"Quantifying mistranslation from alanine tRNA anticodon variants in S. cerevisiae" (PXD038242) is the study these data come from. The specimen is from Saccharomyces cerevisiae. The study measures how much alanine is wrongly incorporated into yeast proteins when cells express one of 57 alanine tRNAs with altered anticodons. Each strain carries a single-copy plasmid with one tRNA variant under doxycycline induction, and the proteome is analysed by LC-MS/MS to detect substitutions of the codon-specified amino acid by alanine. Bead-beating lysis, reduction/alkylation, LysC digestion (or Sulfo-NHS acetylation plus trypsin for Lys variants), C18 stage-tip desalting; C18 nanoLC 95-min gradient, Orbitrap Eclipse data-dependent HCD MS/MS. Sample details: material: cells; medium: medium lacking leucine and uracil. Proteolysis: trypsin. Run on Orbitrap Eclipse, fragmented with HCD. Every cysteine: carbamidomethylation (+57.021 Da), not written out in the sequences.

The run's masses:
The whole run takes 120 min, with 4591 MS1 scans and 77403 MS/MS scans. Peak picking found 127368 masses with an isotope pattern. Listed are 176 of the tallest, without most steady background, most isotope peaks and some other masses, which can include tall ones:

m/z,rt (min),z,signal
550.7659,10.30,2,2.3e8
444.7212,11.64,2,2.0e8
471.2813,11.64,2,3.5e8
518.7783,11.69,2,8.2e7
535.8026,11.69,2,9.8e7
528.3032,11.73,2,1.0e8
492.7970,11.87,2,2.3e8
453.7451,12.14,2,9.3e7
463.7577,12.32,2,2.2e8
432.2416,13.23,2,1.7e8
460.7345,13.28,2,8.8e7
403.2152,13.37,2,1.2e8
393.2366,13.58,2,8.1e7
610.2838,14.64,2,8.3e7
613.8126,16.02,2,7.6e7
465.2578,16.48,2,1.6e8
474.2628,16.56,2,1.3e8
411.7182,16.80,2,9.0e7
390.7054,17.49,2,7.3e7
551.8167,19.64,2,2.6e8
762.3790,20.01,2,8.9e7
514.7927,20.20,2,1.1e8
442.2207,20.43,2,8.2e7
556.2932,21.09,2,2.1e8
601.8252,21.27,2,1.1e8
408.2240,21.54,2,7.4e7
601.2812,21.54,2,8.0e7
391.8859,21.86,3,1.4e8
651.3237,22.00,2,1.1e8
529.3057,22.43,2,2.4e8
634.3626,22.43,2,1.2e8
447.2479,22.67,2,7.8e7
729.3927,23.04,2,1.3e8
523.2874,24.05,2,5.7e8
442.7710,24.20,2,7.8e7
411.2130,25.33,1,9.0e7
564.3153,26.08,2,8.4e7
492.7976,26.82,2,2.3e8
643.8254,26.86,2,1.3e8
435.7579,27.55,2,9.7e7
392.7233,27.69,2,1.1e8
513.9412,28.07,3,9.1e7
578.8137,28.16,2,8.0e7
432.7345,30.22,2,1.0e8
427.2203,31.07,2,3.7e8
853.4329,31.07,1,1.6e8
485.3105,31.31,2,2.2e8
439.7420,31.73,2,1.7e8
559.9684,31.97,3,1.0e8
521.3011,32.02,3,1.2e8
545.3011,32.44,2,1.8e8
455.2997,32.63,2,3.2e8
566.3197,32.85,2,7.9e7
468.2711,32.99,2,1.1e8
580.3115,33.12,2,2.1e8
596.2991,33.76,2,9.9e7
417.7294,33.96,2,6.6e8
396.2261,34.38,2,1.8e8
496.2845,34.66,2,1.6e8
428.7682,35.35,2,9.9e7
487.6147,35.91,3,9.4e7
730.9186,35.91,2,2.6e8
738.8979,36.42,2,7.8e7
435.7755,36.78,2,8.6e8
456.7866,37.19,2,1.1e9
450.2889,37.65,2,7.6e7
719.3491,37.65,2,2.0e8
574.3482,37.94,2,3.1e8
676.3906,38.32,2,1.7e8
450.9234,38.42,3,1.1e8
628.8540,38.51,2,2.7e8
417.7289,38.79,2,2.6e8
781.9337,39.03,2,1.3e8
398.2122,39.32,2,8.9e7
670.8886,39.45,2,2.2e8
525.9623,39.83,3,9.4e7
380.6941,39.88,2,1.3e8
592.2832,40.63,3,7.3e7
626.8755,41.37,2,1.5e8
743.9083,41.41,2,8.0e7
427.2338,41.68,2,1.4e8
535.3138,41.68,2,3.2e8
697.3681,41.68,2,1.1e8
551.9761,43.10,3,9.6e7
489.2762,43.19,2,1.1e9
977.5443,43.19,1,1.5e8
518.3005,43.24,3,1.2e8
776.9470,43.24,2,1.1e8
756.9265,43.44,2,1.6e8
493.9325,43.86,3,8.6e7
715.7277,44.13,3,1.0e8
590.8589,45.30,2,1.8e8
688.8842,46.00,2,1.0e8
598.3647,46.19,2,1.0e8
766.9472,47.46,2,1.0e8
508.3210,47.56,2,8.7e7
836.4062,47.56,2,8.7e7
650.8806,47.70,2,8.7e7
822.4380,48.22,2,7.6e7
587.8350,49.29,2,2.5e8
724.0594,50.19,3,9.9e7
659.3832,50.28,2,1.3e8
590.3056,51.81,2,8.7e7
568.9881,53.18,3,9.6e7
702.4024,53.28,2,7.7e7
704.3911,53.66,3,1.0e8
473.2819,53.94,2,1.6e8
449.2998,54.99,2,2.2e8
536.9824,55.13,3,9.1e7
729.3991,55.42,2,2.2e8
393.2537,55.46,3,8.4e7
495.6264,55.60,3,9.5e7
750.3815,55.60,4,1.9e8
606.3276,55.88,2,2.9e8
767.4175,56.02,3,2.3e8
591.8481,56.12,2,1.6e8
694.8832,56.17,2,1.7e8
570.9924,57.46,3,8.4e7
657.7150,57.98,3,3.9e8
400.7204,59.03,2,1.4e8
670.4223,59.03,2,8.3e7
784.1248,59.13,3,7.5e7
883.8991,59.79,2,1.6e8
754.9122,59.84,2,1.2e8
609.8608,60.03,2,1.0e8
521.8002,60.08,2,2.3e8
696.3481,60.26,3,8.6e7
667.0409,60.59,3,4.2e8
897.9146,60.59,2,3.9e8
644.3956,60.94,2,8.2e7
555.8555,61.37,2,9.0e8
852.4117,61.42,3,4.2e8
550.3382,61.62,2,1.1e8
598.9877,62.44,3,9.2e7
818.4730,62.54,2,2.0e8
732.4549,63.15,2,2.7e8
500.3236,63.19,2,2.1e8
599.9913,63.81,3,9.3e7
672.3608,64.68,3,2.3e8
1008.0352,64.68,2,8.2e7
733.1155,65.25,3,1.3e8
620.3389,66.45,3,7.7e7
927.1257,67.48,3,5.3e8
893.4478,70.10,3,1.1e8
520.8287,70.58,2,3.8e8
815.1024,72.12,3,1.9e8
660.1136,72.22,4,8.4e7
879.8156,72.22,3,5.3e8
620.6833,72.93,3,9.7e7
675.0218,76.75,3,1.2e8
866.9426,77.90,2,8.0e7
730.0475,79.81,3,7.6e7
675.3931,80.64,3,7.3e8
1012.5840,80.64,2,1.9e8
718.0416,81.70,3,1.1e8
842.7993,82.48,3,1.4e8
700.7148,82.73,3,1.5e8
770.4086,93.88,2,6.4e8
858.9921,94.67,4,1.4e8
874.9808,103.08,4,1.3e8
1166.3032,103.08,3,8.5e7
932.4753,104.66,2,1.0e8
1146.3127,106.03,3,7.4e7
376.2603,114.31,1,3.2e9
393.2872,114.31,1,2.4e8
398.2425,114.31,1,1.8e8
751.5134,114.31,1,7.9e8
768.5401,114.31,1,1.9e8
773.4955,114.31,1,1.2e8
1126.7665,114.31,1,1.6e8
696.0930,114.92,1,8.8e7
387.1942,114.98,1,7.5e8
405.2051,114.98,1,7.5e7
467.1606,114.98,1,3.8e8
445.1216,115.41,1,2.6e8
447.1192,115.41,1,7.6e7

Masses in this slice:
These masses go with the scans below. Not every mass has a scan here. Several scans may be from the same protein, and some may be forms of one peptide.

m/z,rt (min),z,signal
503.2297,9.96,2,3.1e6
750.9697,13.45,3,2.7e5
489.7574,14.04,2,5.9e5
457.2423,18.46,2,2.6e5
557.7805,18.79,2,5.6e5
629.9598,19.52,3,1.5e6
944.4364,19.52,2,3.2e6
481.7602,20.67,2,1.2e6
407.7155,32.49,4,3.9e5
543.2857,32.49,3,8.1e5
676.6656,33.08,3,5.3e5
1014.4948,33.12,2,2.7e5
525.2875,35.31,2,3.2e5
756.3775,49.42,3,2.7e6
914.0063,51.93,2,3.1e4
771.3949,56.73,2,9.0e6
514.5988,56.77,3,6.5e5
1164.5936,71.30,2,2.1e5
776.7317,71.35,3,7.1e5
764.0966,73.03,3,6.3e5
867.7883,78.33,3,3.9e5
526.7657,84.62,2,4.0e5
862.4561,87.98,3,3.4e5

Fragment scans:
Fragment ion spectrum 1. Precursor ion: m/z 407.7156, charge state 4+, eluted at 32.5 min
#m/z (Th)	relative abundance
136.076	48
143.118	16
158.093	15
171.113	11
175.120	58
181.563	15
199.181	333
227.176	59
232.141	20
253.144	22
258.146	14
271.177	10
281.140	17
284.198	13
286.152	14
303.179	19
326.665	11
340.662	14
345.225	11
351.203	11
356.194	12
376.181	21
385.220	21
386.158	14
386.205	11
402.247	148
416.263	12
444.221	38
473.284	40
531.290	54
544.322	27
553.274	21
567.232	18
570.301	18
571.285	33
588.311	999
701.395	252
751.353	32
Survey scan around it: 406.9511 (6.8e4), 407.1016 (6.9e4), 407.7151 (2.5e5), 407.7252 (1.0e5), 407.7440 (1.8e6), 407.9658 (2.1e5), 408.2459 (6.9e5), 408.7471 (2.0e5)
Proposed sequence: HEHYLAYK[+42.0106]AGIQR
Est. probability: 90%
Other contenders: none
From: Sterol 24-C-methyltransferase ERG6 (ERG6, P25087)
Labelled peaks: 136.076 -> imm(Y) | 143.118 -> imm(K(ac)) | 158.093 -> y1-NH3 | 175.120 -> y1 | 286.152 -> y2-NH3 | 303.179 -> y2 | 340.662 -> b5^2 | 376.181 -> b6^2 | 386.158 -> b3-H2O | 416.263 -> y3 | 473.284 -> y4 | 544.322 -> y5 | 567.232 -> b4 | 751.353 -> b6

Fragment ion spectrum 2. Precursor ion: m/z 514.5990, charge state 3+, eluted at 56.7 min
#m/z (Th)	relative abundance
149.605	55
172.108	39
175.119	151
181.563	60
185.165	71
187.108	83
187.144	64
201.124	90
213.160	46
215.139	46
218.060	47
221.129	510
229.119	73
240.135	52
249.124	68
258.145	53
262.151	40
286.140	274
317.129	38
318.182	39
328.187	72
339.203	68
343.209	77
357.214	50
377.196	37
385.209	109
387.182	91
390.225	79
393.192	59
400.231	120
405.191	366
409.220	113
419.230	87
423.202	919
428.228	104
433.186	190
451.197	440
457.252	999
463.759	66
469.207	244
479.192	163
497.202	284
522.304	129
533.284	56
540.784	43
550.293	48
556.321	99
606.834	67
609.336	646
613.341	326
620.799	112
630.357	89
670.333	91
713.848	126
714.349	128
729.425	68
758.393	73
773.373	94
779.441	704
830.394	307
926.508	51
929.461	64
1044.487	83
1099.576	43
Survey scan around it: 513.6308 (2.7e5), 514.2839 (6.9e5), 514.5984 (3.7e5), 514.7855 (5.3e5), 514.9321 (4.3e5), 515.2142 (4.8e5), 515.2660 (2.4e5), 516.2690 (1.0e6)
Proposed sequence: GDLVLDVGCGVGGPAR
Est. probability: 99%
Other contenders: none
From: Sterol 24-C-methyltransferase ERG6 (ERG6, P25087)
Labelled peaks: 172.108 -> y3^2 | 175.119 -> y1 | 258.145 -> a3 | 286.140 -> b3 | 317.129 -> internal VGC | 328.187 -> internal DLV | 343.209 -> y3 | 357.214 -> a4 | 385.209 -> b4 | 400.231 -> y4 | 457.252 -> y5 | 556.321 -> y6 | 613.341 -> y7 | 773.373 -> y8 | 830.394 -> y9 | 929.461 -> y10 | 1044.487 -> y11

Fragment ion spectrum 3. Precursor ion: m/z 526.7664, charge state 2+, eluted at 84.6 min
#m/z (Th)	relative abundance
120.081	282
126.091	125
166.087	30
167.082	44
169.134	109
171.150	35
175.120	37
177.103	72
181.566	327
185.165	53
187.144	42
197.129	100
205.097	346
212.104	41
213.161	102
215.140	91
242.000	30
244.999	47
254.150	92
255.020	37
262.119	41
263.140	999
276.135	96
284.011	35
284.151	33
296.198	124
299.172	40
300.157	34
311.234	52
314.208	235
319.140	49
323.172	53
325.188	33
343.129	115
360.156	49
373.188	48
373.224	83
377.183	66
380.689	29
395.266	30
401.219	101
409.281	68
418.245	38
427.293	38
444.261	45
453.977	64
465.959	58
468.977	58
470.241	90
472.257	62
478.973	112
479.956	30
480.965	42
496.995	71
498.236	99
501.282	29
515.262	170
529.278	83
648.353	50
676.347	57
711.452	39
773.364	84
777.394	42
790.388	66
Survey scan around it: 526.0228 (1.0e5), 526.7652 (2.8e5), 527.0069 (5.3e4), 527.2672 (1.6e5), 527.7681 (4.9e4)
Proposed sequence: FGAPVGFNPF
Est. probability: 99%
Other contenders: none
From: Myosin tail region-interacting protein MTI1 (BBC1, P47068)
Labelled peaks: 120.081 -> imm(F) | 166.087 -> y1 | 169.134 -> internal PV-CO | 177.103 -> a2 | 197.129 -> internal PV | 205.097 -> b2 | 212.104 -> internal NP | 254.150 -> internal PVG | 262.119 -> internal FN | 263.140 -> y2 | 276.135 -> b3 | 319.140 -> internal GFN | 325.188 -> internal GAPV | 360.156 -> y3-NH3 | 373.188 -> b4 | 377.183 -> y3 | 401.219 -> internal PVGF | 444.261 -> a5 | 472.257 -> b5 | 501.282 -> a6 | 515.262 -> internal PVGFN | 529.278 -> b6 | 648.353 -> a7 | 676.347 -> b7 | 773.364 -> b8-NH3 | 777.394 -> y7 | 790.388 -> b8

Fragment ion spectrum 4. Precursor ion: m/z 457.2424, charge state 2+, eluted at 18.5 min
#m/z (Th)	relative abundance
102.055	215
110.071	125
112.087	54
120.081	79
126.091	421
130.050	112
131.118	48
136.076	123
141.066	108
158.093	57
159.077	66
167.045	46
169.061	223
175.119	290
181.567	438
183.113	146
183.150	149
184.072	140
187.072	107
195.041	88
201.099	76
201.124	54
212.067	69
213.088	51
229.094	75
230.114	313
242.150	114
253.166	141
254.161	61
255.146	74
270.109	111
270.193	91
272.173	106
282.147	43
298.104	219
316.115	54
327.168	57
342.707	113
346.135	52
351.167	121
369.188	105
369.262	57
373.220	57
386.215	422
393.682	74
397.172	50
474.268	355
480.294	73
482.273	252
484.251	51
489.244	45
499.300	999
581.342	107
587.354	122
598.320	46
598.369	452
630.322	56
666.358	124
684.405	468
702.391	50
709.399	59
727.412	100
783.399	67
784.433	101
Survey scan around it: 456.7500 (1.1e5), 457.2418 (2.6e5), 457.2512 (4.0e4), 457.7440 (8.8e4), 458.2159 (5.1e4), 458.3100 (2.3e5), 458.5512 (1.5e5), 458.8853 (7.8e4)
Proposed sequence: EGEVLRPN
Est. probability: 99%
Other contenders: none
From: Probable palmitoyltransferase AKR2 (AKR2, Q12013)
Labelled peaks: 102.055 -> a1 | 112.087 -> imm(R-NH3) | 159.077 -> a2 | 169.061 -> b2-H2O | 187.072 -> b2 | 213.088 -> y2-NH3 | 230.114 -> y2 | 254.161 -> internal RP | 270.193 -> internal LR | 298.104 -> b3-H2O | 316.115 -> b3 | 369.188 -> y3-NH3 | 369.262 -> internal VLR | 386.215 -> y3 | 397.172 -> b4-H2O | 482.273 -> y4-NH3 | 499.300 -> y4 | 581.342 -> y5-NH3 | 598.369 -> y5 | 666.358 -> b6-H2O | 709.399 -> y6-H2O | 727.412 -> y6 | 784.433 -> y7
Likely also present: NNPITTPR/2 at m/z 456.75, with 175.119 -> y1 | 229.094 -> b2 | 272.173 -> y2 | 373.220 -> y3 | 474.268 -> y4 | 587.354 -> y5 | 684.405 -> y6

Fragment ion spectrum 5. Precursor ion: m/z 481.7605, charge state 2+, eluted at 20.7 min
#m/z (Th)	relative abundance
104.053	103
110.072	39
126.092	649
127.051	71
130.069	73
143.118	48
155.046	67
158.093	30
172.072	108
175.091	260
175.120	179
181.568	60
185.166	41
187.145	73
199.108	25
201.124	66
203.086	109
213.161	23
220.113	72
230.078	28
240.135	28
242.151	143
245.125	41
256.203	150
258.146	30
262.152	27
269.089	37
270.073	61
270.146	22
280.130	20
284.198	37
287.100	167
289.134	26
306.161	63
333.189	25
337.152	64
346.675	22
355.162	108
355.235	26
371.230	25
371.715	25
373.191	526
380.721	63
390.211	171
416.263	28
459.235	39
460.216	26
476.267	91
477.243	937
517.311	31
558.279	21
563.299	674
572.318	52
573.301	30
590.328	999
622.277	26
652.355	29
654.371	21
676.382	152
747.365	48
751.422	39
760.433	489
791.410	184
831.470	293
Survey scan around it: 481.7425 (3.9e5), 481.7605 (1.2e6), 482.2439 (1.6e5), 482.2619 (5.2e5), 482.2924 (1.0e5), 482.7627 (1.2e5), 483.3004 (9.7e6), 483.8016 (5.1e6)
Proposed sequence: MAK[+42.0106]LSGASR
Est. probability: 99%
Other contenders: none
From: Myosin tail region-interacting protein MTI1 (BBC1, P47068)
Labelled peaks: 104.053 -> imm(M) | 126.092 -> imm(K(ac)-NH3) | 143.118 -> imm(K(ac)) | 158.093 -> y1-NH3 | 175.091 -> a2 | 175.120 -> y1 | 201.124 -> internal LS | 203.086 -> b2 | 240.135 -> internal LSG-H2O | 242.151 -> internal AK[+42.0106] | 245.125 -> y2-NH3 | 256.203 -> internal K[+42.0106]L-CO | 258.146 -> internal LSG | 262.152 -> y2 | 284.198 -> internal K[+42.0106]L | 333.189 -> y3 | 355.235 -> internal AK[+42.0106]L | 371.230 -> internal K[+42.0106]LS | 371.715 -> y7-H2O^2 | 373.191 -> b3 | 380.721 -> y7^2 | 390.211 -> y4 | 459.235 -> y5-H2O | 460.216 -> y5-NH3 | 477.243 -> y5 | 572.318 -> y6-H2O | 590.328 -> y6 | 760.433 -> y7 | 831.470 -> y8

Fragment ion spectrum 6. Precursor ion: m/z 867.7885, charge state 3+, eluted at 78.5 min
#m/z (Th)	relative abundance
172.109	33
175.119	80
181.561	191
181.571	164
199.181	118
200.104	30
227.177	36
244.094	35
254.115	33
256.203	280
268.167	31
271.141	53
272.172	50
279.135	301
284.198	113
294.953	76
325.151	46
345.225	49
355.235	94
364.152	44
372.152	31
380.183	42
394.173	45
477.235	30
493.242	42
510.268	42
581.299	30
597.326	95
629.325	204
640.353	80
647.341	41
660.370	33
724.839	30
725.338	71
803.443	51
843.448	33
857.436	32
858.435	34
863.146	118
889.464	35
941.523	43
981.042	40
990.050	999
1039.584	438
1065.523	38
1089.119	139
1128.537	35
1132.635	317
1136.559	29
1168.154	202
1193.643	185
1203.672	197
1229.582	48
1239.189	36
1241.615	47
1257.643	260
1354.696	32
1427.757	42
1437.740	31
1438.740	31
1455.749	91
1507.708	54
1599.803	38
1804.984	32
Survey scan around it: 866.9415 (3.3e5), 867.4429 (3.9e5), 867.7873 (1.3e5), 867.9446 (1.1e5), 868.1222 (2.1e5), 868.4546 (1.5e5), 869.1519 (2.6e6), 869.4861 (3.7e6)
Proposed sequence: K[+42.0106]IAYEIELGDGIPK[+42.0106]M[+15.9949]FHVDVAR
Est. probability: 40%
Other contenders: none
From: Sterol 24-C-methyltransferase ERG6 (ERG6, P25087), if the peptide is right
Labelled peaks: 175.119 -> y1 | 256.203 -> a2 | 284.198 -> b2 | 345.225 -> y3 | 355.235 -> b3 | 597.326 -> y10-CH4SO^2 | 629.325 -> y10^2 | 647.341 -> b5 | 843.448 -> y7 | 889.464 -> b7 | 1193.643 -> y10-CH4SO | 1257.643 -> y10 | 1427.757 -> y12 | 1599.803 -> y14

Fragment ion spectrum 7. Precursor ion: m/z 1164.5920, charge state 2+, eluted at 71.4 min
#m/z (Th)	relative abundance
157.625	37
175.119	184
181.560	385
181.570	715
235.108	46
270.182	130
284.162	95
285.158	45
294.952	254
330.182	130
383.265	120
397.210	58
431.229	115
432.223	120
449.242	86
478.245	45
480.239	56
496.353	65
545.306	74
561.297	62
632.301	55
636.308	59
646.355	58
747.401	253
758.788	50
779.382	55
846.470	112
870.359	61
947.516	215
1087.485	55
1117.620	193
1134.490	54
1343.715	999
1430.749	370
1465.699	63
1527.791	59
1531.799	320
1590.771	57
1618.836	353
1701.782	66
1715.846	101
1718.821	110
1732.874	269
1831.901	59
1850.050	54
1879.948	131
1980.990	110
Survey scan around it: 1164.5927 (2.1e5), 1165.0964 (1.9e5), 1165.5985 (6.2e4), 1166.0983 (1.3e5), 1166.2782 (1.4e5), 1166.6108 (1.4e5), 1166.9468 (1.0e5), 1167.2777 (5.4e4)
Proposed sequence: FSLTFNSTSPEK[+42.0106]TVTTLQER
Est. probability: 99%
Other contenders: none
From: Myosin tail region-interacting protein MTI1 (BBC1, P47068)
Labelled peaks: 175.119 -> y1 | 235.108 -> b2 | 330.182 -> b3-H2O | 397.210 -> internal PEK[+42.0106] | 431.229 -> b4-H2O | 432.223 -> y3 | 449.242 -> b4 | 545.306 -> y4 | 646.355 -> y5 | 747.401 -> y6 | 779.382 -> b7-H2O | 846.470 -> y7 | 947.516 -> y8 | 1117.620 -> y9 | 1343.715 -> y11 | 1430.749 -> y12 | 1465.699 -> b13-NH3 | 1531.799 -> y13 | 1618.836 -> y14 | 1715.846 -> y15-NH3 | 1732.874 -> y15 | 1879.948 -> y16 | 1980.990 -> y17

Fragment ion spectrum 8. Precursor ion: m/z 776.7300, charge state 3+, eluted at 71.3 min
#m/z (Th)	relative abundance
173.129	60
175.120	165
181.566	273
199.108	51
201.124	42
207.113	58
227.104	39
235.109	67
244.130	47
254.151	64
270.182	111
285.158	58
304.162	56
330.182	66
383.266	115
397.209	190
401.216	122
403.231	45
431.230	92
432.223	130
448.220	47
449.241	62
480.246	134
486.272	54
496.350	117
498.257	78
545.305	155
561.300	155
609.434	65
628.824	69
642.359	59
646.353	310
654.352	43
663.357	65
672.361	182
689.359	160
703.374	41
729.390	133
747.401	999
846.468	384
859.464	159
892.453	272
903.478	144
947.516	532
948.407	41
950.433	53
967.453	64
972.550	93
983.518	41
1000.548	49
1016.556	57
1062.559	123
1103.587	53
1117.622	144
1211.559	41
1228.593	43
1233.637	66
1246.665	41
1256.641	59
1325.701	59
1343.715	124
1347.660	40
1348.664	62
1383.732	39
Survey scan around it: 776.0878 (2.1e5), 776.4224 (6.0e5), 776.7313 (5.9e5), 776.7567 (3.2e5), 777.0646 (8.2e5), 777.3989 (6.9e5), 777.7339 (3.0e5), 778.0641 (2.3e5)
The same neutral mass as scan 7, at another charge and at about the same time. Recurring here: scan 7's y3, y4, y5, y6, y7, y8, y9 and y11.
Proposed sequence: FSLTFNSTSPEK[+42.0106]TVTTLQER
Est. probability: 99%
Other contenders: none
From: Myosin tail region-interacting protein MTI1 (BBC1, P47068)
Labelled peaks: 173.129 -> internal SL-CO | 175.120 -> y1 | 199.108 -> internal PE-CO | 201.124 -> internal SL | 207.113 -> a2 | 227.104 -> internal PE | 235.109 -> b2 | 304.162 -> y2 | 330.182 -> b3-H2O | 397.209 -> internal PEK[+42.0106] | 431.230 -> b4-H2O | 432.223 -> y3 | 449.241 -> b4 | 498.257 -> internal PEK[+42.0106]T | 545.305 -> y4 | 646.353 -> y5 | 663.357 -> y11-H2O^2 | 672.361 -> y11^2 | 729.390 -> y6-H2O | 747.401 -> y6 | 846.468 -> y7 | 947.516 -> y8 | 967.453 -> b9-H2O | 1117.622 -> y9 | 1211.559 -> b11 | 1246.665 -> y10 | 1325.701 -> y11-H2O | 1343.715 -> y11

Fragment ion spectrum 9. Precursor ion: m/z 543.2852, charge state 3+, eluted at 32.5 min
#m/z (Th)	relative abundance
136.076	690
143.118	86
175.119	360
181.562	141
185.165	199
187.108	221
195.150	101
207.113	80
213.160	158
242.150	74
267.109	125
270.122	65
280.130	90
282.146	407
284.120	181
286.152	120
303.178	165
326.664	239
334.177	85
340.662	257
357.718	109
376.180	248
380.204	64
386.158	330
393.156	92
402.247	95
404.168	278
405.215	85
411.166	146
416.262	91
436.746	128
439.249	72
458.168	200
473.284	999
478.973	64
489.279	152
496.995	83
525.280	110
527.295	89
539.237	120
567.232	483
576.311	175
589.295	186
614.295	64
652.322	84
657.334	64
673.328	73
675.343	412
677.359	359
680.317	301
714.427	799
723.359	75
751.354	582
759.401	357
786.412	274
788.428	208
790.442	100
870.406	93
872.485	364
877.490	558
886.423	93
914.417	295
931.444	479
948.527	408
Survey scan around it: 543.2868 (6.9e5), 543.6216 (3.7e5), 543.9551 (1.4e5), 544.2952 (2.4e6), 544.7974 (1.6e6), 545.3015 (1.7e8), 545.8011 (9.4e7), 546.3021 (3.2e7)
The same neutral mass as scan 1, at another charge and at about the same time. Shared peaks include that scan's b4, b5^2, b6, b6^2, y1, y2, y3 and y4.
Proposed sequence: HEHYLAYK[+42.0106]AGIQR
Est. probability: 99%
Other contenders: none
From: Sterol 24-C-methyltransferase ERG6 (ERG6, P25087)
Labelled peaks: 136.076 -> imm(Y) | 143.118 -> imm(K(ac)) | 175.119 -> y1 | 242.150 -> internal K[+42.0106]A | 267.109 -> b2 | 284.120 -> b4^2 | 286.152 -> y2-NH3 | 303.178 -> y2 | 334.177 -> internal YK[+42.0106] | 340.662 -> b5^2 | 357.718 -> y6^2 | 376.180 -> b6^2 | 386.158 -> b3-H2O | 404.168 -> b3 | 405.215 -> internal AYK[+42.0106] | 416.262 -> y3 | 439.249 -> y7^2 | 473.284 -> y4 | 527.295 -> y5-NH3 | 539.237 -> a4 | 567.232 -> b4 | 652.322 -> a5 | 680.317 -> b5 | 714.427 -> y6 | 723.359 -> a6 | 751.354 -> b6 | 877.490 -> y7 | 886.423 -> a7 | 914.417 -> b7 | 948.527 -> y8

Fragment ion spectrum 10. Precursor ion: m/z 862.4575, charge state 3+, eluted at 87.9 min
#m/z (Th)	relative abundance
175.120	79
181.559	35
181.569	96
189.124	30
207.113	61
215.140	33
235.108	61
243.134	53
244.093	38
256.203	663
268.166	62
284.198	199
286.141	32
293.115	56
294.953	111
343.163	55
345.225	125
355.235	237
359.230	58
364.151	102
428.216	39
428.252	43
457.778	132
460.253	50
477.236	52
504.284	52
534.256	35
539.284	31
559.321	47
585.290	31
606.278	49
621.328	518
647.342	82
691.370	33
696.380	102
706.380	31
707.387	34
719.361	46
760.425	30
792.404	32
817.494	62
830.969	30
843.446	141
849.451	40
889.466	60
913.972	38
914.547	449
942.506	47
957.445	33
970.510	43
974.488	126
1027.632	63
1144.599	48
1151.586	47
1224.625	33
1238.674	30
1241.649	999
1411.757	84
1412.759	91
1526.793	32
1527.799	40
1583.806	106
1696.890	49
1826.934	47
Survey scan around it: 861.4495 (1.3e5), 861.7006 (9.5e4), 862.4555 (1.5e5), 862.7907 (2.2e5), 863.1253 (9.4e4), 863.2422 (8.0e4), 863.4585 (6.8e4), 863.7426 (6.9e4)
Proposed sequence: K[+42.0106]IAYEIELGDGIPK[+42.0106]MFHVDVAR
Est. probability: 90%
Other contenders: none
From: Sterol 24-C-methyltransferase ERG6 (ERG6, P25087)
Labelled peaks: 175.120 -> y1 | 207.113 -> internal AY-CO | 215.140 -> internal EI-CO | 235.108 -> internal AY | 243.134 -> internal EI | 256.203 -> a2 | 268.166 -> internal PK[+42.0106] | 284.198 -> b2 | 286.141 -> internal LGD | 293.115 -> internal YE | 343.163 -> internal LGDG | 345.225 -> y3 | 355.235 -> b3 | 364.151 -> internal AYE | 460.253 -> y4 | 477.236 -> internal IAYE | 559.321 -> y5 | 621.328 -> y10^2 | 647.342 -> b5 | 696.380 -> y6 | 706.380 -> y12^2 | 760.425 -> b6 | 792.404 -> y14^2 | 843.446 -> y7 | 889.466 -> b7 | 974.488 -> y8 | 1144.599 -> y9 | 1151.586 -> y20^2 | 1224.625 -> y10-NH3 | 1241.649 -> y10 | 1411.757 -> y12 | 1412.759 -> y12 iso1 | 1526.793 -> y13 | 1527.799 -> y13 iso1 | 1583.806 -> y14 | 1696.890 -> y15

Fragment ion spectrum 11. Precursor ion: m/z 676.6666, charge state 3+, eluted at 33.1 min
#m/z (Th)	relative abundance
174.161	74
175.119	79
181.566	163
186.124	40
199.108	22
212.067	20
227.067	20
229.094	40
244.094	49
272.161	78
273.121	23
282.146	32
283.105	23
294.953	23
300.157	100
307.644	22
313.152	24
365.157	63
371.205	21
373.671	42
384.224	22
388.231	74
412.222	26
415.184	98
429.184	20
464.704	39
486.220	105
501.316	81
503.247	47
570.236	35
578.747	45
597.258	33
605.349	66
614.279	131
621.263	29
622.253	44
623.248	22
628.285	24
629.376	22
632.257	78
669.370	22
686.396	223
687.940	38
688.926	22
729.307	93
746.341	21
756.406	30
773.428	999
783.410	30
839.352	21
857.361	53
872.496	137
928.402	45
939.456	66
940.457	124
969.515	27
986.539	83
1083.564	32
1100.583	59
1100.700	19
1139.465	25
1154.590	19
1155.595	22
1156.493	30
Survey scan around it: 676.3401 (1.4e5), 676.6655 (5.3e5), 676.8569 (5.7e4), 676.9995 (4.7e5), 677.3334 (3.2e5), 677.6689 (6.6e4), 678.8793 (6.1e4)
Proposed sequence: [+42.0106]-KEDAQDQANNVSGQINVR
Est. probability: 85%
Other contenders: K[+42.0106]EDAQDQANNVSGQINVR [10%]
From: Phosphopantothenoylcysteine decarboxylase subunit SIS2 (SIS2, P36024)
Labelled peaks (best match): 175.119 -> y1 | 229.094 -> internal NN | 244.094 -> internal QD | 272.161 -> a2 | 273.121 -> internal SGQ | 282.146 -> b2-H2O | 300.157 -> b2 | 307.644 -> b5^2 | 365.157 -> b6^2 | 371.205 -> y3-NH3 | 388.231 -> y3 | 415.184 -> b3 | 429.184 -> b7^2 | 464.704 -> b8^2 | 486.220 -> b4 | 501.316 -> y4 | 570.236 -> b10-NH3^2 | 578.747 -> b10^2 | 597.258 -> b5-NH3 | 614.279 -> b5 | 628.285 -> b11^2 | 629.376 -> y5 | 669.370 -> y6-NH3 | 686.396 -> y6 | 729.307 -> b6 | 756.406 -> y7-NH3 | 773.428 -> y7 | 839.352 -> b7-H2O | 857.361 -> b7 | 872.496 -> y8 | 928.402 -> b8 | 969.515 -> y9-NH3 | 986.539 -> y9 | 1083.564 -> y10-NH3 | 1100.583 -> y10 | 1139.465 -> b10-NH3 | 1154.590 -> y11-NH3 | 1155.595 -> y11-NH3 iso1 | 1156.493 -> b10

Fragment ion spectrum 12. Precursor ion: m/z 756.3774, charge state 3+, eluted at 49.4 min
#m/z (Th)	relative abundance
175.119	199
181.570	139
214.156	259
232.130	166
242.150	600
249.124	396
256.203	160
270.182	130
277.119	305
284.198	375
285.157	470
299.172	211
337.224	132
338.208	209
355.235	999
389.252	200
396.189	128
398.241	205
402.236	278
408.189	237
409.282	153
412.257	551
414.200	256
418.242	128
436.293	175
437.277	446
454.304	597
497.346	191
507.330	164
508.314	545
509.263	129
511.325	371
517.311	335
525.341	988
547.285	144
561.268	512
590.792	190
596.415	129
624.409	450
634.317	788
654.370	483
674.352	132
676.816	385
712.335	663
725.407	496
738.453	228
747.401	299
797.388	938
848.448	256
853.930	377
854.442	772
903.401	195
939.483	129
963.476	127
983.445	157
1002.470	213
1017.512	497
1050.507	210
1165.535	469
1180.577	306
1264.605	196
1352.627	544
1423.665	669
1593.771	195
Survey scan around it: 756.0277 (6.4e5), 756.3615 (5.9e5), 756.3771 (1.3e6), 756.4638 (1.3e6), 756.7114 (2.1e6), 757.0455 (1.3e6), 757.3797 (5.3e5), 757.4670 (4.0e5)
Proposed sequence: FENK[+42.0106]IK[+42.0106]AGDYYEAHQTLR
Est. probability: 90%
Other contenders: none
From: Golgi to ER traffic protein 4 (GET4, Q12125)
Labelled peaks: 175.119 -> y1 | 249.124 -> a2 | 277.119 -> b2 | 299.172 -> internal K[+42.0106]AG | 355.235 -> internal IK[+42.0106]A | 389.252 -> y3 | 396.189 -> internal ENK[+42.0106]-H2O | 398.241 -> internal NK[+42.0106]I | 412.257 -> internal IK[+42.0106]AG | 414.200 -> internal ENK[+42.0106] | 454.304 -> internal K[+42.0106]IK[+42.0106] | 509.263 -> y8^2 | 517.311 -> y4 | 525.341 -> internal K[+42.0106]IK[+42.0106]A | 561.268 -> b4 | 590.792 -> y9^2 | 654.370 -> y5 | 674.352 -> b5 | 676.816 -> y11^2 | 712.335 -> y12^2 | 725.407 -> y6 | 797.388 -> y13^2 | 853.930 -> y14^2 | 854.442 -> y7 | 1017.512 -> y8 | 1180.577 -> y9 | 1352.627 -> y11 | 1423.665 -> y12 | 1593.771 -> y13

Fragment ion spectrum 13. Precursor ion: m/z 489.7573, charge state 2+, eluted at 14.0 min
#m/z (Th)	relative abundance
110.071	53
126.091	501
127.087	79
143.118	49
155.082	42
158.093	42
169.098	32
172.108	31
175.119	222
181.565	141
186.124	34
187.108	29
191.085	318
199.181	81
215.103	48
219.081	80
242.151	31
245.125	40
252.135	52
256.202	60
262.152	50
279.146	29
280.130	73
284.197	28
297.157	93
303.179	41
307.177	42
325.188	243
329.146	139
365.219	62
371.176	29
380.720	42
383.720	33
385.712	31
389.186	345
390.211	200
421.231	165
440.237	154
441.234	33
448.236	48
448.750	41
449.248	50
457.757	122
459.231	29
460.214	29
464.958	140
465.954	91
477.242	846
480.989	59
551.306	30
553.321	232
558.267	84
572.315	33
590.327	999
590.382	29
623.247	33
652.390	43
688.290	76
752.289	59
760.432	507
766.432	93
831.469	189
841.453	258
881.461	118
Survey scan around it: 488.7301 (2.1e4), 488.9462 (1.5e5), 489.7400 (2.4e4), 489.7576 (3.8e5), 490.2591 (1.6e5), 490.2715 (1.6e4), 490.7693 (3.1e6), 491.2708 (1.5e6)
Relative to scan 5, this peptide measures about 15.99 Da heavier. Recurring here: that scan's y1, y2, y4, y5, y6, y7, y7^2 and y8. Shifted by that mass: that scan's b2 to 219.081, b3 to 389.186.
Proposed sequence: M[+15.9949]AK[+42.0106]LSGASR
Est. probability: 99%
Other contenders: none
From: Myosin tail region-interacting protein MTI1 (BBC1, P47068)
Labelled peaks: 126.091 -> imm(K(ac)-NH3) | 143.118 -> imm(K(ac)) | 155.082 -> b2-CH4SO | 158.093 -> y1-NH3 | 175.119 -> y1 | 191.085 -> a2 | 219.081 -> b2 | 242.151 -> internal AK[+42.0106] | 245.125 -> y2-NH3 | 256.202 -> internal K[+42.0106]L-CO | 262.152 -> y2 | 284.197 -> internal K[+42.0106]L | 325.188 -> b3-CH4SO | 371.176 -> b3-H2O | 380.720 -> y7^2 | 389.186 -> b3 | 390.211 -> y4 | 457.757 -> precursor-CH4SO^2 | 459.231 -> y5-H2O | 460.214 -> y5-NH3 | 477.242 -> y5 | 572.315 -> y6-H2O | 590.327 -> y6 | 760.432 -> y7 | 831.469 -> y8

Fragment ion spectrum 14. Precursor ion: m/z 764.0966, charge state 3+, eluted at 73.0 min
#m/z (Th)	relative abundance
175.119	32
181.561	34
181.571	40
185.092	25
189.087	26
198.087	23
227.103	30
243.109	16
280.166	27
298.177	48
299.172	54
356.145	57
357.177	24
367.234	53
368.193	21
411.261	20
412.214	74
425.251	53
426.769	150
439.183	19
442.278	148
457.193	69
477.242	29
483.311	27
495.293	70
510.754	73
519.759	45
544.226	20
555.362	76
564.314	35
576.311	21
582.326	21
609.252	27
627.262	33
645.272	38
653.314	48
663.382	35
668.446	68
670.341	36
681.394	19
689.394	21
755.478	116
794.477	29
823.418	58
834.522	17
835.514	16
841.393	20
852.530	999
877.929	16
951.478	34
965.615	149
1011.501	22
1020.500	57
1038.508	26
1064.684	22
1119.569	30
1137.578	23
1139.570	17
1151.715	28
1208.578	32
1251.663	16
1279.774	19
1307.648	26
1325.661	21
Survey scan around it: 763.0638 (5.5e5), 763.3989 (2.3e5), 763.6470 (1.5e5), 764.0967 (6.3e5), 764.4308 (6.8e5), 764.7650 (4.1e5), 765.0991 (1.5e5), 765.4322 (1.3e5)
Proposed sequence: STPEETPVK[+42.0106]QSVIPSIIPK[+42.0106]R
Est. probability: 90%
Other contenders: none
From: Phosphopantothenoylcysteine decarboxylase subunit SIS2 (SIS2, P36024)
Labelled peaks: 175.119 -> y1 | 185.092 -> internal PS | 189.087 -> b2 | 227.103 -> internal PE | 280.166 -> internal TPV-H2O | 298.177 -> internal TPV | 299.172 -> internal K[+42.0106]Q | 356.145 -> internal PEE | 367.234 -> internal PVK[+42.0106] | 411.261 -> internal IPSI | 425.251 -> y3-NH3 | 426.769 -> y7^2 | 442.278 -> y3 | 457.193 -> internal TPEE | 483.311 -> y8^2 | 495.293 -> internal PVK[+42.0106]Q | 544.226 -> b5 | 555.362 -> y4 | 582.326 -> internal PVK[+42.0106]QS | 627.262 -> b6-H2O | 645.272 -> b6 | 653.314 -> internal PEETPV | 668.446 -> y5 | 681.394 -> internal PVK[+42.0106]QSV | 755.478 -> y6 | 834.522 -> y7-H2O | 841.393 -> b8 | 852.530 -> y7 | 965.615 -> y8 | 1011.501 -> b9 | 1064.684 -> y9 | 1151.715 -> y10 | 1208.578 -> b11-H2O | 1279.774 -> y11 | 1307.648 -> b12-H2O | 1325.661 -> b12

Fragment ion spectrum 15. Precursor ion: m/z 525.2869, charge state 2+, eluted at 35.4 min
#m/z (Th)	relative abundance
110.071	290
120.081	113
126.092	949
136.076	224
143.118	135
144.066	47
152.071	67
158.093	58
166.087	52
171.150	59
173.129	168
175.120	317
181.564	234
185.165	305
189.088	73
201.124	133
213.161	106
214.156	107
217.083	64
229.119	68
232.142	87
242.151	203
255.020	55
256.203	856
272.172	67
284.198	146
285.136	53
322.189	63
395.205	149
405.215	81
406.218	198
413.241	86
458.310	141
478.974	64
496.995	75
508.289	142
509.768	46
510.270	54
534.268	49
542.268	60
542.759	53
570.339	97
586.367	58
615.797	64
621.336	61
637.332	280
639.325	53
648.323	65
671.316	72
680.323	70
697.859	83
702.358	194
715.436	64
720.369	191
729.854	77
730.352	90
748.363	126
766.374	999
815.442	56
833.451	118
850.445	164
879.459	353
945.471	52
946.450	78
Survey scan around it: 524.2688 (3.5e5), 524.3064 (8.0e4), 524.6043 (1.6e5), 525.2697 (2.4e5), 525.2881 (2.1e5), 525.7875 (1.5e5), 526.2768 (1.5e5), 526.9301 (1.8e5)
Proposed sequence: K[+42.0106]LEEIYGR
Est. probability: 99%
Other contenders: none
From: Phosphopantothenoylcysteine decarboxylase subunit SIS2 (SIS2, P36024) (or a close relative)
Labelled peaks: 126.092 -> imm(K(ac)-NH3) | 136.076 -> imm(Y) | 143.118 -> a1 | 158.093 -> y1-NH3 | 175.120 -> y1 | 232.142 -> y2 | 256.203 -> a2 | 284.198 -> b2 | 395.205 -> y3 | 413.241 -> b3 | 508.289 -> y4 | 637.332 -> y5 | 748.363 -> y6-H2O | 766.374 -> y6 | 879.459 -> y7

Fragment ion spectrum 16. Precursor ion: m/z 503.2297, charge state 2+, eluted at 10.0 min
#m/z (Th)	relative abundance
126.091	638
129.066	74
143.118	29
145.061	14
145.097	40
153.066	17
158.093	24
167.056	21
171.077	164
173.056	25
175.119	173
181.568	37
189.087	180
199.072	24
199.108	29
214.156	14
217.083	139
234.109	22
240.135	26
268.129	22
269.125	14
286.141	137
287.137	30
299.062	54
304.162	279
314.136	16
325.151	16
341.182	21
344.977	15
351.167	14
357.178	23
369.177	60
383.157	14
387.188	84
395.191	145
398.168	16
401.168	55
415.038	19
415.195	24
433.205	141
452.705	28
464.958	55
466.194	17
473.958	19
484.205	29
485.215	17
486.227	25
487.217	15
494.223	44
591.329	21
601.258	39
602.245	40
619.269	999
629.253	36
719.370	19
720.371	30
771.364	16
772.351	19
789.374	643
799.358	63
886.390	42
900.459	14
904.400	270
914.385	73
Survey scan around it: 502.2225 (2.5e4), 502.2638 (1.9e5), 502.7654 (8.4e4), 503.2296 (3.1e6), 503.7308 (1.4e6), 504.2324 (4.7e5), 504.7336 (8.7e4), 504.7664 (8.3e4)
Proposed sequence: TDK[+42.0106]DAEER
Est. probability: 99%
Other contenders: none
From: Sterol 24-C-methyltransferase ERG6 (ERG6, P25087)
Labelled peaks: 126.091 -> imm(K(ac)-NH3) | 143.118 -> imm(K(ac)) | 158.093 -> y1-NH3 | 175.119 -> y1 | 189.087 -> a2 | 199.072 -> b2-H2O | 217.083 -> b2 | 286.141 -> internal DK[+42.0106] | 287.137 -> y2-NH3 | 304.162 -> y2 | 357.178 -> internal K[+42.0106]DA | 369.177 -> b3-H2O | 387.188 -> b3 | 395.191 -> y6^2 | 401.168 -> internal DK[+42.0106]D | 415.195 -> y3-H2O | 433.205 -> y3 | 452.705 -> y7^2 | 484.205 -> b4-H2O | 486.227 -> y4-H2O | 487.217 -> y4-NH3 | 494.223 -> precursor-H2O^2 | 601.258 -> y5-H2O | 602.245 -> y5-NH3 | 619.269 -> y5 | 771.364 -> y6-H2O | 772.351 -> y6-NH3 | 789.374 -> y6 | 886.390 -> y7-H2O | 904.400 -> y7

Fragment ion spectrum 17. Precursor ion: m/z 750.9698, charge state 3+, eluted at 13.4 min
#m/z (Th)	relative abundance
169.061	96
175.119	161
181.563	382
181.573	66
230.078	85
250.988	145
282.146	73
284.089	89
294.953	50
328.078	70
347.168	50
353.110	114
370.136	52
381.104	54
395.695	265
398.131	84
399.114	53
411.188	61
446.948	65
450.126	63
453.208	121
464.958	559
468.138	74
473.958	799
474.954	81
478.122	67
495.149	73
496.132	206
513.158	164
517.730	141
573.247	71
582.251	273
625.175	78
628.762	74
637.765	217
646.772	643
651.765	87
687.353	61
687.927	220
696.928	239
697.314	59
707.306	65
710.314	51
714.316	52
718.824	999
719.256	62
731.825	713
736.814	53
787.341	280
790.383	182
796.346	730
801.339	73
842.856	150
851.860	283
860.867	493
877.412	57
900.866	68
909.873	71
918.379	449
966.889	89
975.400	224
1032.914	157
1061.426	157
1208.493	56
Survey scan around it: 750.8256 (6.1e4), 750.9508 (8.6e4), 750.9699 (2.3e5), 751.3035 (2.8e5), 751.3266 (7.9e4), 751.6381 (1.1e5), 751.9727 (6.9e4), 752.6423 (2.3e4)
Proposed sequence: EGDNDEEK[+42.0106]EEEDSEENRR
Est. probability: 99%
Other contenders: none
From: Myosin tail region-interacting protein MTI1 (BBC1, P47068)
Labelled peaks: 169.061 -> b2-H2O | 175.119 -> y1 | 230.078 -> internal DN | 284.089 -> b3-H2O | 395.695 -> y6^2 | 398.131 -> b4-H2O | 399.114 -> b4-NH3 | 453.208 -> y7^2 | 513.158 -> b5-H2O | 517.730 -> y8^2 | 573.247 -> y9-H2O^2 | 582.251 -> y9^2 | 637.765 -> y10-H2O^2 | 646.772 -> y10^2 | 731.825 -> y11^2 | 787.341 -> y12-H2O^2 | 790.383 -> y6 | 796.346 -> y12^2 | 851.860 -> y13-H2O^2 | 860.867 -> y13^2 | 909.873 -> y14-NH3^2 | 918.379 -> y14^2 | 966.889 -> y15-NH3^2 | 975.400 -> y15^2 | 1032.914 -> y16^2 | 1061.426 -> y17^2

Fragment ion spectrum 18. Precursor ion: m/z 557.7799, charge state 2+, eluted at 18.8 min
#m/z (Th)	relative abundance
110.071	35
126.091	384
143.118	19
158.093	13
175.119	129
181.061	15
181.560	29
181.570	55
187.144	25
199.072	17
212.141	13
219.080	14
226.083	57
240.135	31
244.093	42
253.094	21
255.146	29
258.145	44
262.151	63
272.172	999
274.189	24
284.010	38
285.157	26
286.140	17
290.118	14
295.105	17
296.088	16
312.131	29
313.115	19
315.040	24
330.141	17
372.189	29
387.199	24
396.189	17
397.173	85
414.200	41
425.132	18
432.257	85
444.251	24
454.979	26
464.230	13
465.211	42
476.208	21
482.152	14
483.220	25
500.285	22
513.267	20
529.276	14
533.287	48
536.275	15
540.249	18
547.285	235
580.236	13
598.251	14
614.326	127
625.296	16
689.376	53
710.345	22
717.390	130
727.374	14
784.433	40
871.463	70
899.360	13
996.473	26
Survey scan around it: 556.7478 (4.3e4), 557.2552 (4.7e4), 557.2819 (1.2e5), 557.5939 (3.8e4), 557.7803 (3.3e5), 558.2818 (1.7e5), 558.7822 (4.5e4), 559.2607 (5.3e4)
Proposed sequence: ENSK[+42.0106]NLDPR
Est. probability: 99%
Other contenders: none
From: Phosphopantothenoylcysteine decarboxylase subunit SIS2 (SIS2, P36024)
Labelled peaks: 126.091 -> imm(K(ac)-NH3) | 143.118 -> imm(K(ac)) | 158.093 -> y1-NH3 | 175.119 -> y1 | 226.083 -> b2-H2O | 240.135 -> internal SK[+42.0106]-H2O | 244.093 -> b2 | 255.146 -> y2-NH3 | 258.145 -> internal SK[+42.0106] | 272.172 -> y2 | 285.157 -> internal K[+42.0106]N | 313.115 -> b3-H2O | 372.189 -> internal NSK[+42.0106] | 387.199 -> y3 | 483.220 -> b4-H2O | 500.285 -> y4 | 513.267 -> internal K[+42.0106]NLD | 598.251 -> b5-NH3 | 614.326 -> y5 | 710.345 -> b6-H2O | 784.433 -> y6 | 871.463 -> y7

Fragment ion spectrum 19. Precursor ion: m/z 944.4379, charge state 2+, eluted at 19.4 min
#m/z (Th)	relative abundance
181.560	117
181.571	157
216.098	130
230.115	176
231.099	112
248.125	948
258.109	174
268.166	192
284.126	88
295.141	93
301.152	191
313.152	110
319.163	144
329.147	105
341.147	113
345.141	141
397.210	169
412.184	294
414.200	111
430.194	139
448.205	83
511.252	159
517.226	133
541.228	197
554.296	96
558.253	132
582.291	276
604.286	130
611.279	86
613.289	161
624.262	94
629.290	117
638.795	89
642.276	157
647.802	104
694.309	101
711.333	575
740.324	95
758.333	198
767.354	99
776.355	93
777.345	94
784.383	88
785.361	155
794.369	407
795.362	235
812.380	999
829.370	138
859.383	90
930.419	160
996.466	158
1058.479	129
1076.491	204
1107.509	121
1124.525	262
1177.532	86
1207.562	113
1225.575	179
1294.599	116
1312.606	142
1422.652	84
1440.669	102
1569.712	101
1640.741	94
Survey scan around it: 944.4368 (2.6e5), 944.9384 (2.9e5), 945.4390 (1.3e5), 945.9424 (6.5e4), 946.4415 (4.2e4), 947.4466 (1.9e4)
Proposed sequence: K[+42.0106]PENAETPSQTSQEATQ
Est. probability: 50%
Other contenders: [+42.0106]-KPENAETPSQTSQEATQ [50%]
From: Sterol 24-C-methyltransferase ERG6 (ERG6, P25087)
Labelled peaks (best match): 216.098 -> internal SQ | 230.115 -> y2-H2O | 231.099 -> y2-NH3 | 248.125 -> y2 | 258.109 -> internal QE | 268.166 -> b2 | 295.141 -> internal PSQ-H2O | 301.152 -> y3-H2O | 313.152 -> internal PSQ | 319.163 -> y3 | 329.147 -> internal QEA | 341.147 -> internal PEN | 345.141 -> internal SQE | 397.210 -> b3 | 412.184 -> internal PENA | 414.200 -> internal TPSQ | 430.194 -> y4-H2O | 448.205 -> y4 | 511.252 -> b4 | 541.228 -> internal PENAE | 554.296 -> a5 | 558.253 -> y5-H2O | 582.291 -> b5 | 604.286 -> b11-H2O^2 | 613.289 -> b11^2 | 629.290 -> internal PSQTSQ | 642.276 -> internal PENAET | 647.802 -> b12-H2O^2 | 694.309 -> b6-NH3 | 711.333 -> b6 | 776.355 -> b14-H2O^2 | 784.383 -> a7 | 785.361 -> b14^2 | 794.369 -> b7-H2O | 795.362 -> b7-NH3 | 812.380 -> b7 | 996.466 -> b9 | 1058.479 -> y10-H2O | 1076.491 -> y10 | 1107.509 -> b10-NH3 | 1124.525 -> b10 | 1177.532 -> y11 | 1207.562 -> b11-H2O | 1225.575 -> b11 | 1294.599 -> b12-H2O | 1312.606 -> b12 | 1422.652 -> b13-H2O | 1440.669 -> b13 | 1569.712 -> b14 | 1640.741 -> b15

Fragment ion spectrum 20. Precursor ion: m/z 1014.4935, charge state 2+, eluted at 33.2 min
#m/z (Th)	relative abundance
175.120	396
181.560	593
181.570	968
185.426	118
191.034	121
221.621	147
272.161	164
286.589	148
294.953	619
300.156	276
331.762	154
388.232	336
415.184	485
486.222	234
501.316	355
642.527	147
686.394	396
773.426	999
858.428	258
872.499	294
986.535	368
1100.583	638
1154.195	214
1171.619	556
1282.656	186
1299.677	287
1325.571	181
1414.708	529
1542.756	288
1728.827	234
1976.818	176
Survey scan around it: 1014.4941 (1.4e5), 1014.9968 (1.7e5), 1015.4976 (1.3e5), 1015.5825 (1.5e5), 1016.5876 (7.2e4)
Same neutral mass as scan 11, at another charge and at about the same time. A modification may sit on another residue here, which would move the fragments between the two sites. Recurring here: that scan's y1, y3, y4, y6, y7, y8, y9 and y10.
Proposed sequence: K[+42.0106]EDAQDQANNVSGQINVR
Est. probability: 90%
Other contenders: [+42.0106]-KEDAQDQANNVSGQINVR [5%]
From: Phosphopantothenoylcysteine decarboxylase subunit SIS2 (SIS2, P36024)
Labelled peaks (best match): 175.120 -> y1 | 272.161 -> a2 | 300.156 -> b2 | 388.232 -> y3 | 415.184 -> b3 | 486.222 -> b4 | 501.316 -> y4 | 686.394 -> y6 | 773.426 -> y7 | 872.499 -> y8 | 986.535 -> y9 | 1100.583 -> y10 | 1171.619 -> y11 | 1282.656 -> y12-NH3 | 1299.677 -> y12 | 1325.571 -> b12-NH3 | 1414.708 -> y13 | 1542.756 -> y14 | 1728.827 -> y16

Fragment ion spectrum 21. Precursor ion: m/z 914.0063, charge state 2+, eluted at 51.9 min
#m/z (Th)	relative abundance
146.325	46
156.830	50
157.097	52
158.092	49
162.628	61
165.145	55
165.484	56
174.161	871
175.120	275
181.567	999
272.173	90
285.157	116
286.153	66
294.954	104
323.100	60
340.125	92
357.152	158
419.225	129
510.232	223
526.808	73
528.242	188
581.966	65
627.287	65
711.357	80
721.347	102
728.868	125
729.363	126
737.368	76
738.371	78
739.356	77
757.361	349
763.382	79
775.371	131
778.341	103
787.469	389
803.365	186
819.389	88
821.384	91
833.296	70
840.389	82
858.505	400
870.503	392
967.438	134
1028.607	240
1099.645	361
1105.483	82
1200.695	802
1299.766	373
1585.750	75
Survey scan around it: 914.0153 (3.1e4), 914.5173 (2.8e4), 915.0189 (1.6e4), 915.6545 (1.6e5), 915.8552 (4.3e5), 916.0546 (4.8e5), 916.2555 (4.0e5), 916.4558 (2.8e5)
Proposed sequence: ENNK[+42.0106]VTAK[+42.0106]APTSITLR
Est. probability: 40%
Other contenders: none
From: Phosphopantothenoylcysteine decarboxylase subunit SIS2 (SIS2, P36024), if the peptide is right
Labelled peaks: 158.092 -> y1-NH3 | 175.120 -> y1 | 340.125 -> b3-H2O | 510.232 -> b4-H2O | 528.242 -> b4 | 787.469 -> y7 | 858.505 -> y8 | 1028.607 -> y9 | 1099.645 -> y10 | 1200.695 -> y11 | 1299.766 -> y12

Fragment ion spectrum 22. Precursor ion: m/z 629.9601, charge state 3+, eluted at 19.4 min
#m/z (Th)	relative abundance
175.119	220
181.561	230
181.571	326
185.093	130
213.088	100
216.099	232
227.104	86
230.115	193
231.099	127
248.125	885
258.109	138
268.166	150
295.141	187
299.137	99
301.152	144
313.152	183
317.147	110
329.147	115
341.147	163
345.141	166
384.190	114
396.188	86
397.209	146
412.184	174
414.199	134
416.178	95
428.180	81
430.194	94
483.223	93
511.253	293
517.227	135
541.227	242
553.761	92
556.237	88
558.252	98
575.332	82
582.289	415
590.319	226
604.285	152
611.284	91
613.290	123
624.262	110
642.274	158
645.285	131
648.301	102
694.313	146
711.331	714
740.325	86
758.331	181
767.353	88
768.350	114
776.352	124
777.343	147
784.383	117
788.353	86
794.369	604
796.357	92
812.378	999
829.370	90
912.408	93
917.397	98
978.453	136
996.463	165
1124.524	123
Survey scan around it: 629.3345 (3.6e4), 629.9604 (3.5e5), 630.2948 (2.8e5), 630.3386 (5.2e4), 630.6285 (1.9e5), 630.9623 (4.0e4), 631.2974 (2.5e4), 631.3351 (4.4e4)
Proposed sequence: K[+42.0106]PENAETPSQTSQEATQ
Est. probability: 99%
Other contenders: none
From: Sterol 24-C-methyltransferase ERG6 (ERG6, P25087)
Labelled peaks: 185.093 -> internal PS | 216.099 -> internal SQ | 227.104 -> internal PE | 230.115 -> y2-H2O | 231.099 -> y2-NH3 | 248.125 -> y2 | 258.109 -> internal QE | 268.166 -> b2 | 295.141 -> internal PSQ-H2O | 299.137 -> internal SQT-H2O | 301.152 -> y3-H2O | 313.152 -> internal PSQ | 317.147 -> internal SQT | 329.147 -> internal QEA | 341.147 -> internal PEN | 345.141 -> internal SQE | 397.209 -> b3 | 412.184 -> internal PENA | 414.199 -> internal TPSQ | 416.178 -> internal NAET | 430.194 -> y4-H2O | 511.253 -> b4 | 541.227 -> internal PENAE | 553.761 -> b10-H2O^2 | 558.252 -> y5-H2O | 582.289 -> b5 | 604.285 -> b11-H2O^2 | 613.290 -> b11^2 | 642.274 -> internal PENAET | 645.285 -> y6-H2O | 711.331 -> b6 | 776.352 -> b14-H2O^2 | 784.383 -> a7 | 794.369 -> b7-H2O | 812.378 -> b7 | 978.453 -> b9-H2O | 996.463 -> b9 | 1124.524 -> b10

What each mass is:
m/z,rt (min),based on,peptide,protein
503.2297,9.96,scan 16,TDK[+42.0106]DAEER,ERG6
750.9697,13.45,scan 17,EGDNDEEK[+42.0106]EEEDSEENRR,BBC1
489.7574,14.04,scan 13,M[+15.9949]AK[+42.0106]LSGASR,BBC1
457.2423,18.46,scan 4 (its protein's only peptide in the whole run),EGEVLRPN,AKR2 (rests on one peptide)
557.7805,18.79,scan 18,ENSK[+42.0106]NLDPR,SIS2
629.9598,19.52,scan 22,K[+42.0106]PENAETPSQTSQEATQ,ERG6
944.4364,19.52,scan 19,K[+42.0106]PENAETPSQTSQEATQ (site uncertain),ERG6
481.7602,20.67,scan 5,MAK[+42.0106]LSGASR,BBC1
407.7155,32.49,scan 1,HEHYLAYK[+42.0106]AGIQR,ERG6
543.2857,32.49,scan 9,HEHYLAYK[+42.0106]AGIQR,ERG6
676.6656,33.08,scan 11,[+42.0106]-KEDAQDQANNVSGQINVR (site uncertain),SIS2
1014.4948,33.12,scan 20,K[+42.0106]EDAQDQANNVSGQINVR (site uncertain),SIS2
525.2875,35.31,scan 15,K[+42.0106]LEEIYGR,SIS2 (or a close relative)
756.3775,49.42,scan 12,FENK[+42.0106]IK[+42.0106]AGDYYEAHQTLR,GET4
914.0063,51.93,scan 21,ENNK[+42.0106]VTAK[+42.0106]APTSITLR (only a guess),"SIS2, if the peptide is right"
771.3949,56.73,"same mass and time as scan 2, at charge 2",GDLVLDVGCGVGGPAR,ERG6
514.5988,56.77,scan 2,GDLVLDVGCGVGGPAR,ERG6
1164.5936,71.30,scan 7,FSLTFNSTSPEK[+42.0106]TVTTLQER,BBC1
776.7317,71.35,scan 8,FSLTFNSTSPEK[+42.0106]TVTTLQER,BBC1
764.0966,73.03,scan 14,STPEETPVK[+42.0106]QSVIPSIIPK[+42.0106]R,SIS2
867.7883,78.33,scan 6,K[+42.0106]IAYEIELGDGIPK[+42.0106]M[+15.9949]FHVDVAR (only a guess),"ERG6, if the peptide is right"
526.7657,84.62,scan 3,FGAPVGFNPF,BBC1
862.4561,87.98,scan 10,K[+42.0106]IAYEIELGDGIPK[+42.0106]MFHVDVAR,ERG6

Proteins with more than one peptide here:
- Scans 1, 2, 9, 10, 16, 19 and 22: 5 peptides of Sterol 24-C-methyltransferase ERG6 (ERG6, P25087). These scans cover residues 54-61, 107-135, 240-261 and 367-383 of its 383 residues. Scan 6 may belong here too.
- Scans 3, 5, 7, 8, 13 and 17: 4 peptides of Myosin tail region-interacting protein MTI1 (BBC1, P47068). These scans cover residues 398-415, 422-440 and 966-985 of its 1157 residues.
- Scans 11, 14, 15, 18 and 20: 4 peptides of Phosphopantothenoylcysteine decarboxylase subunit SIS2 (SIS2, P36024). These scans cover residues 210-256 and 285-292 of its 562 residues. 1 of the peptides could also come from a close relative. Scan 21 may belong here too.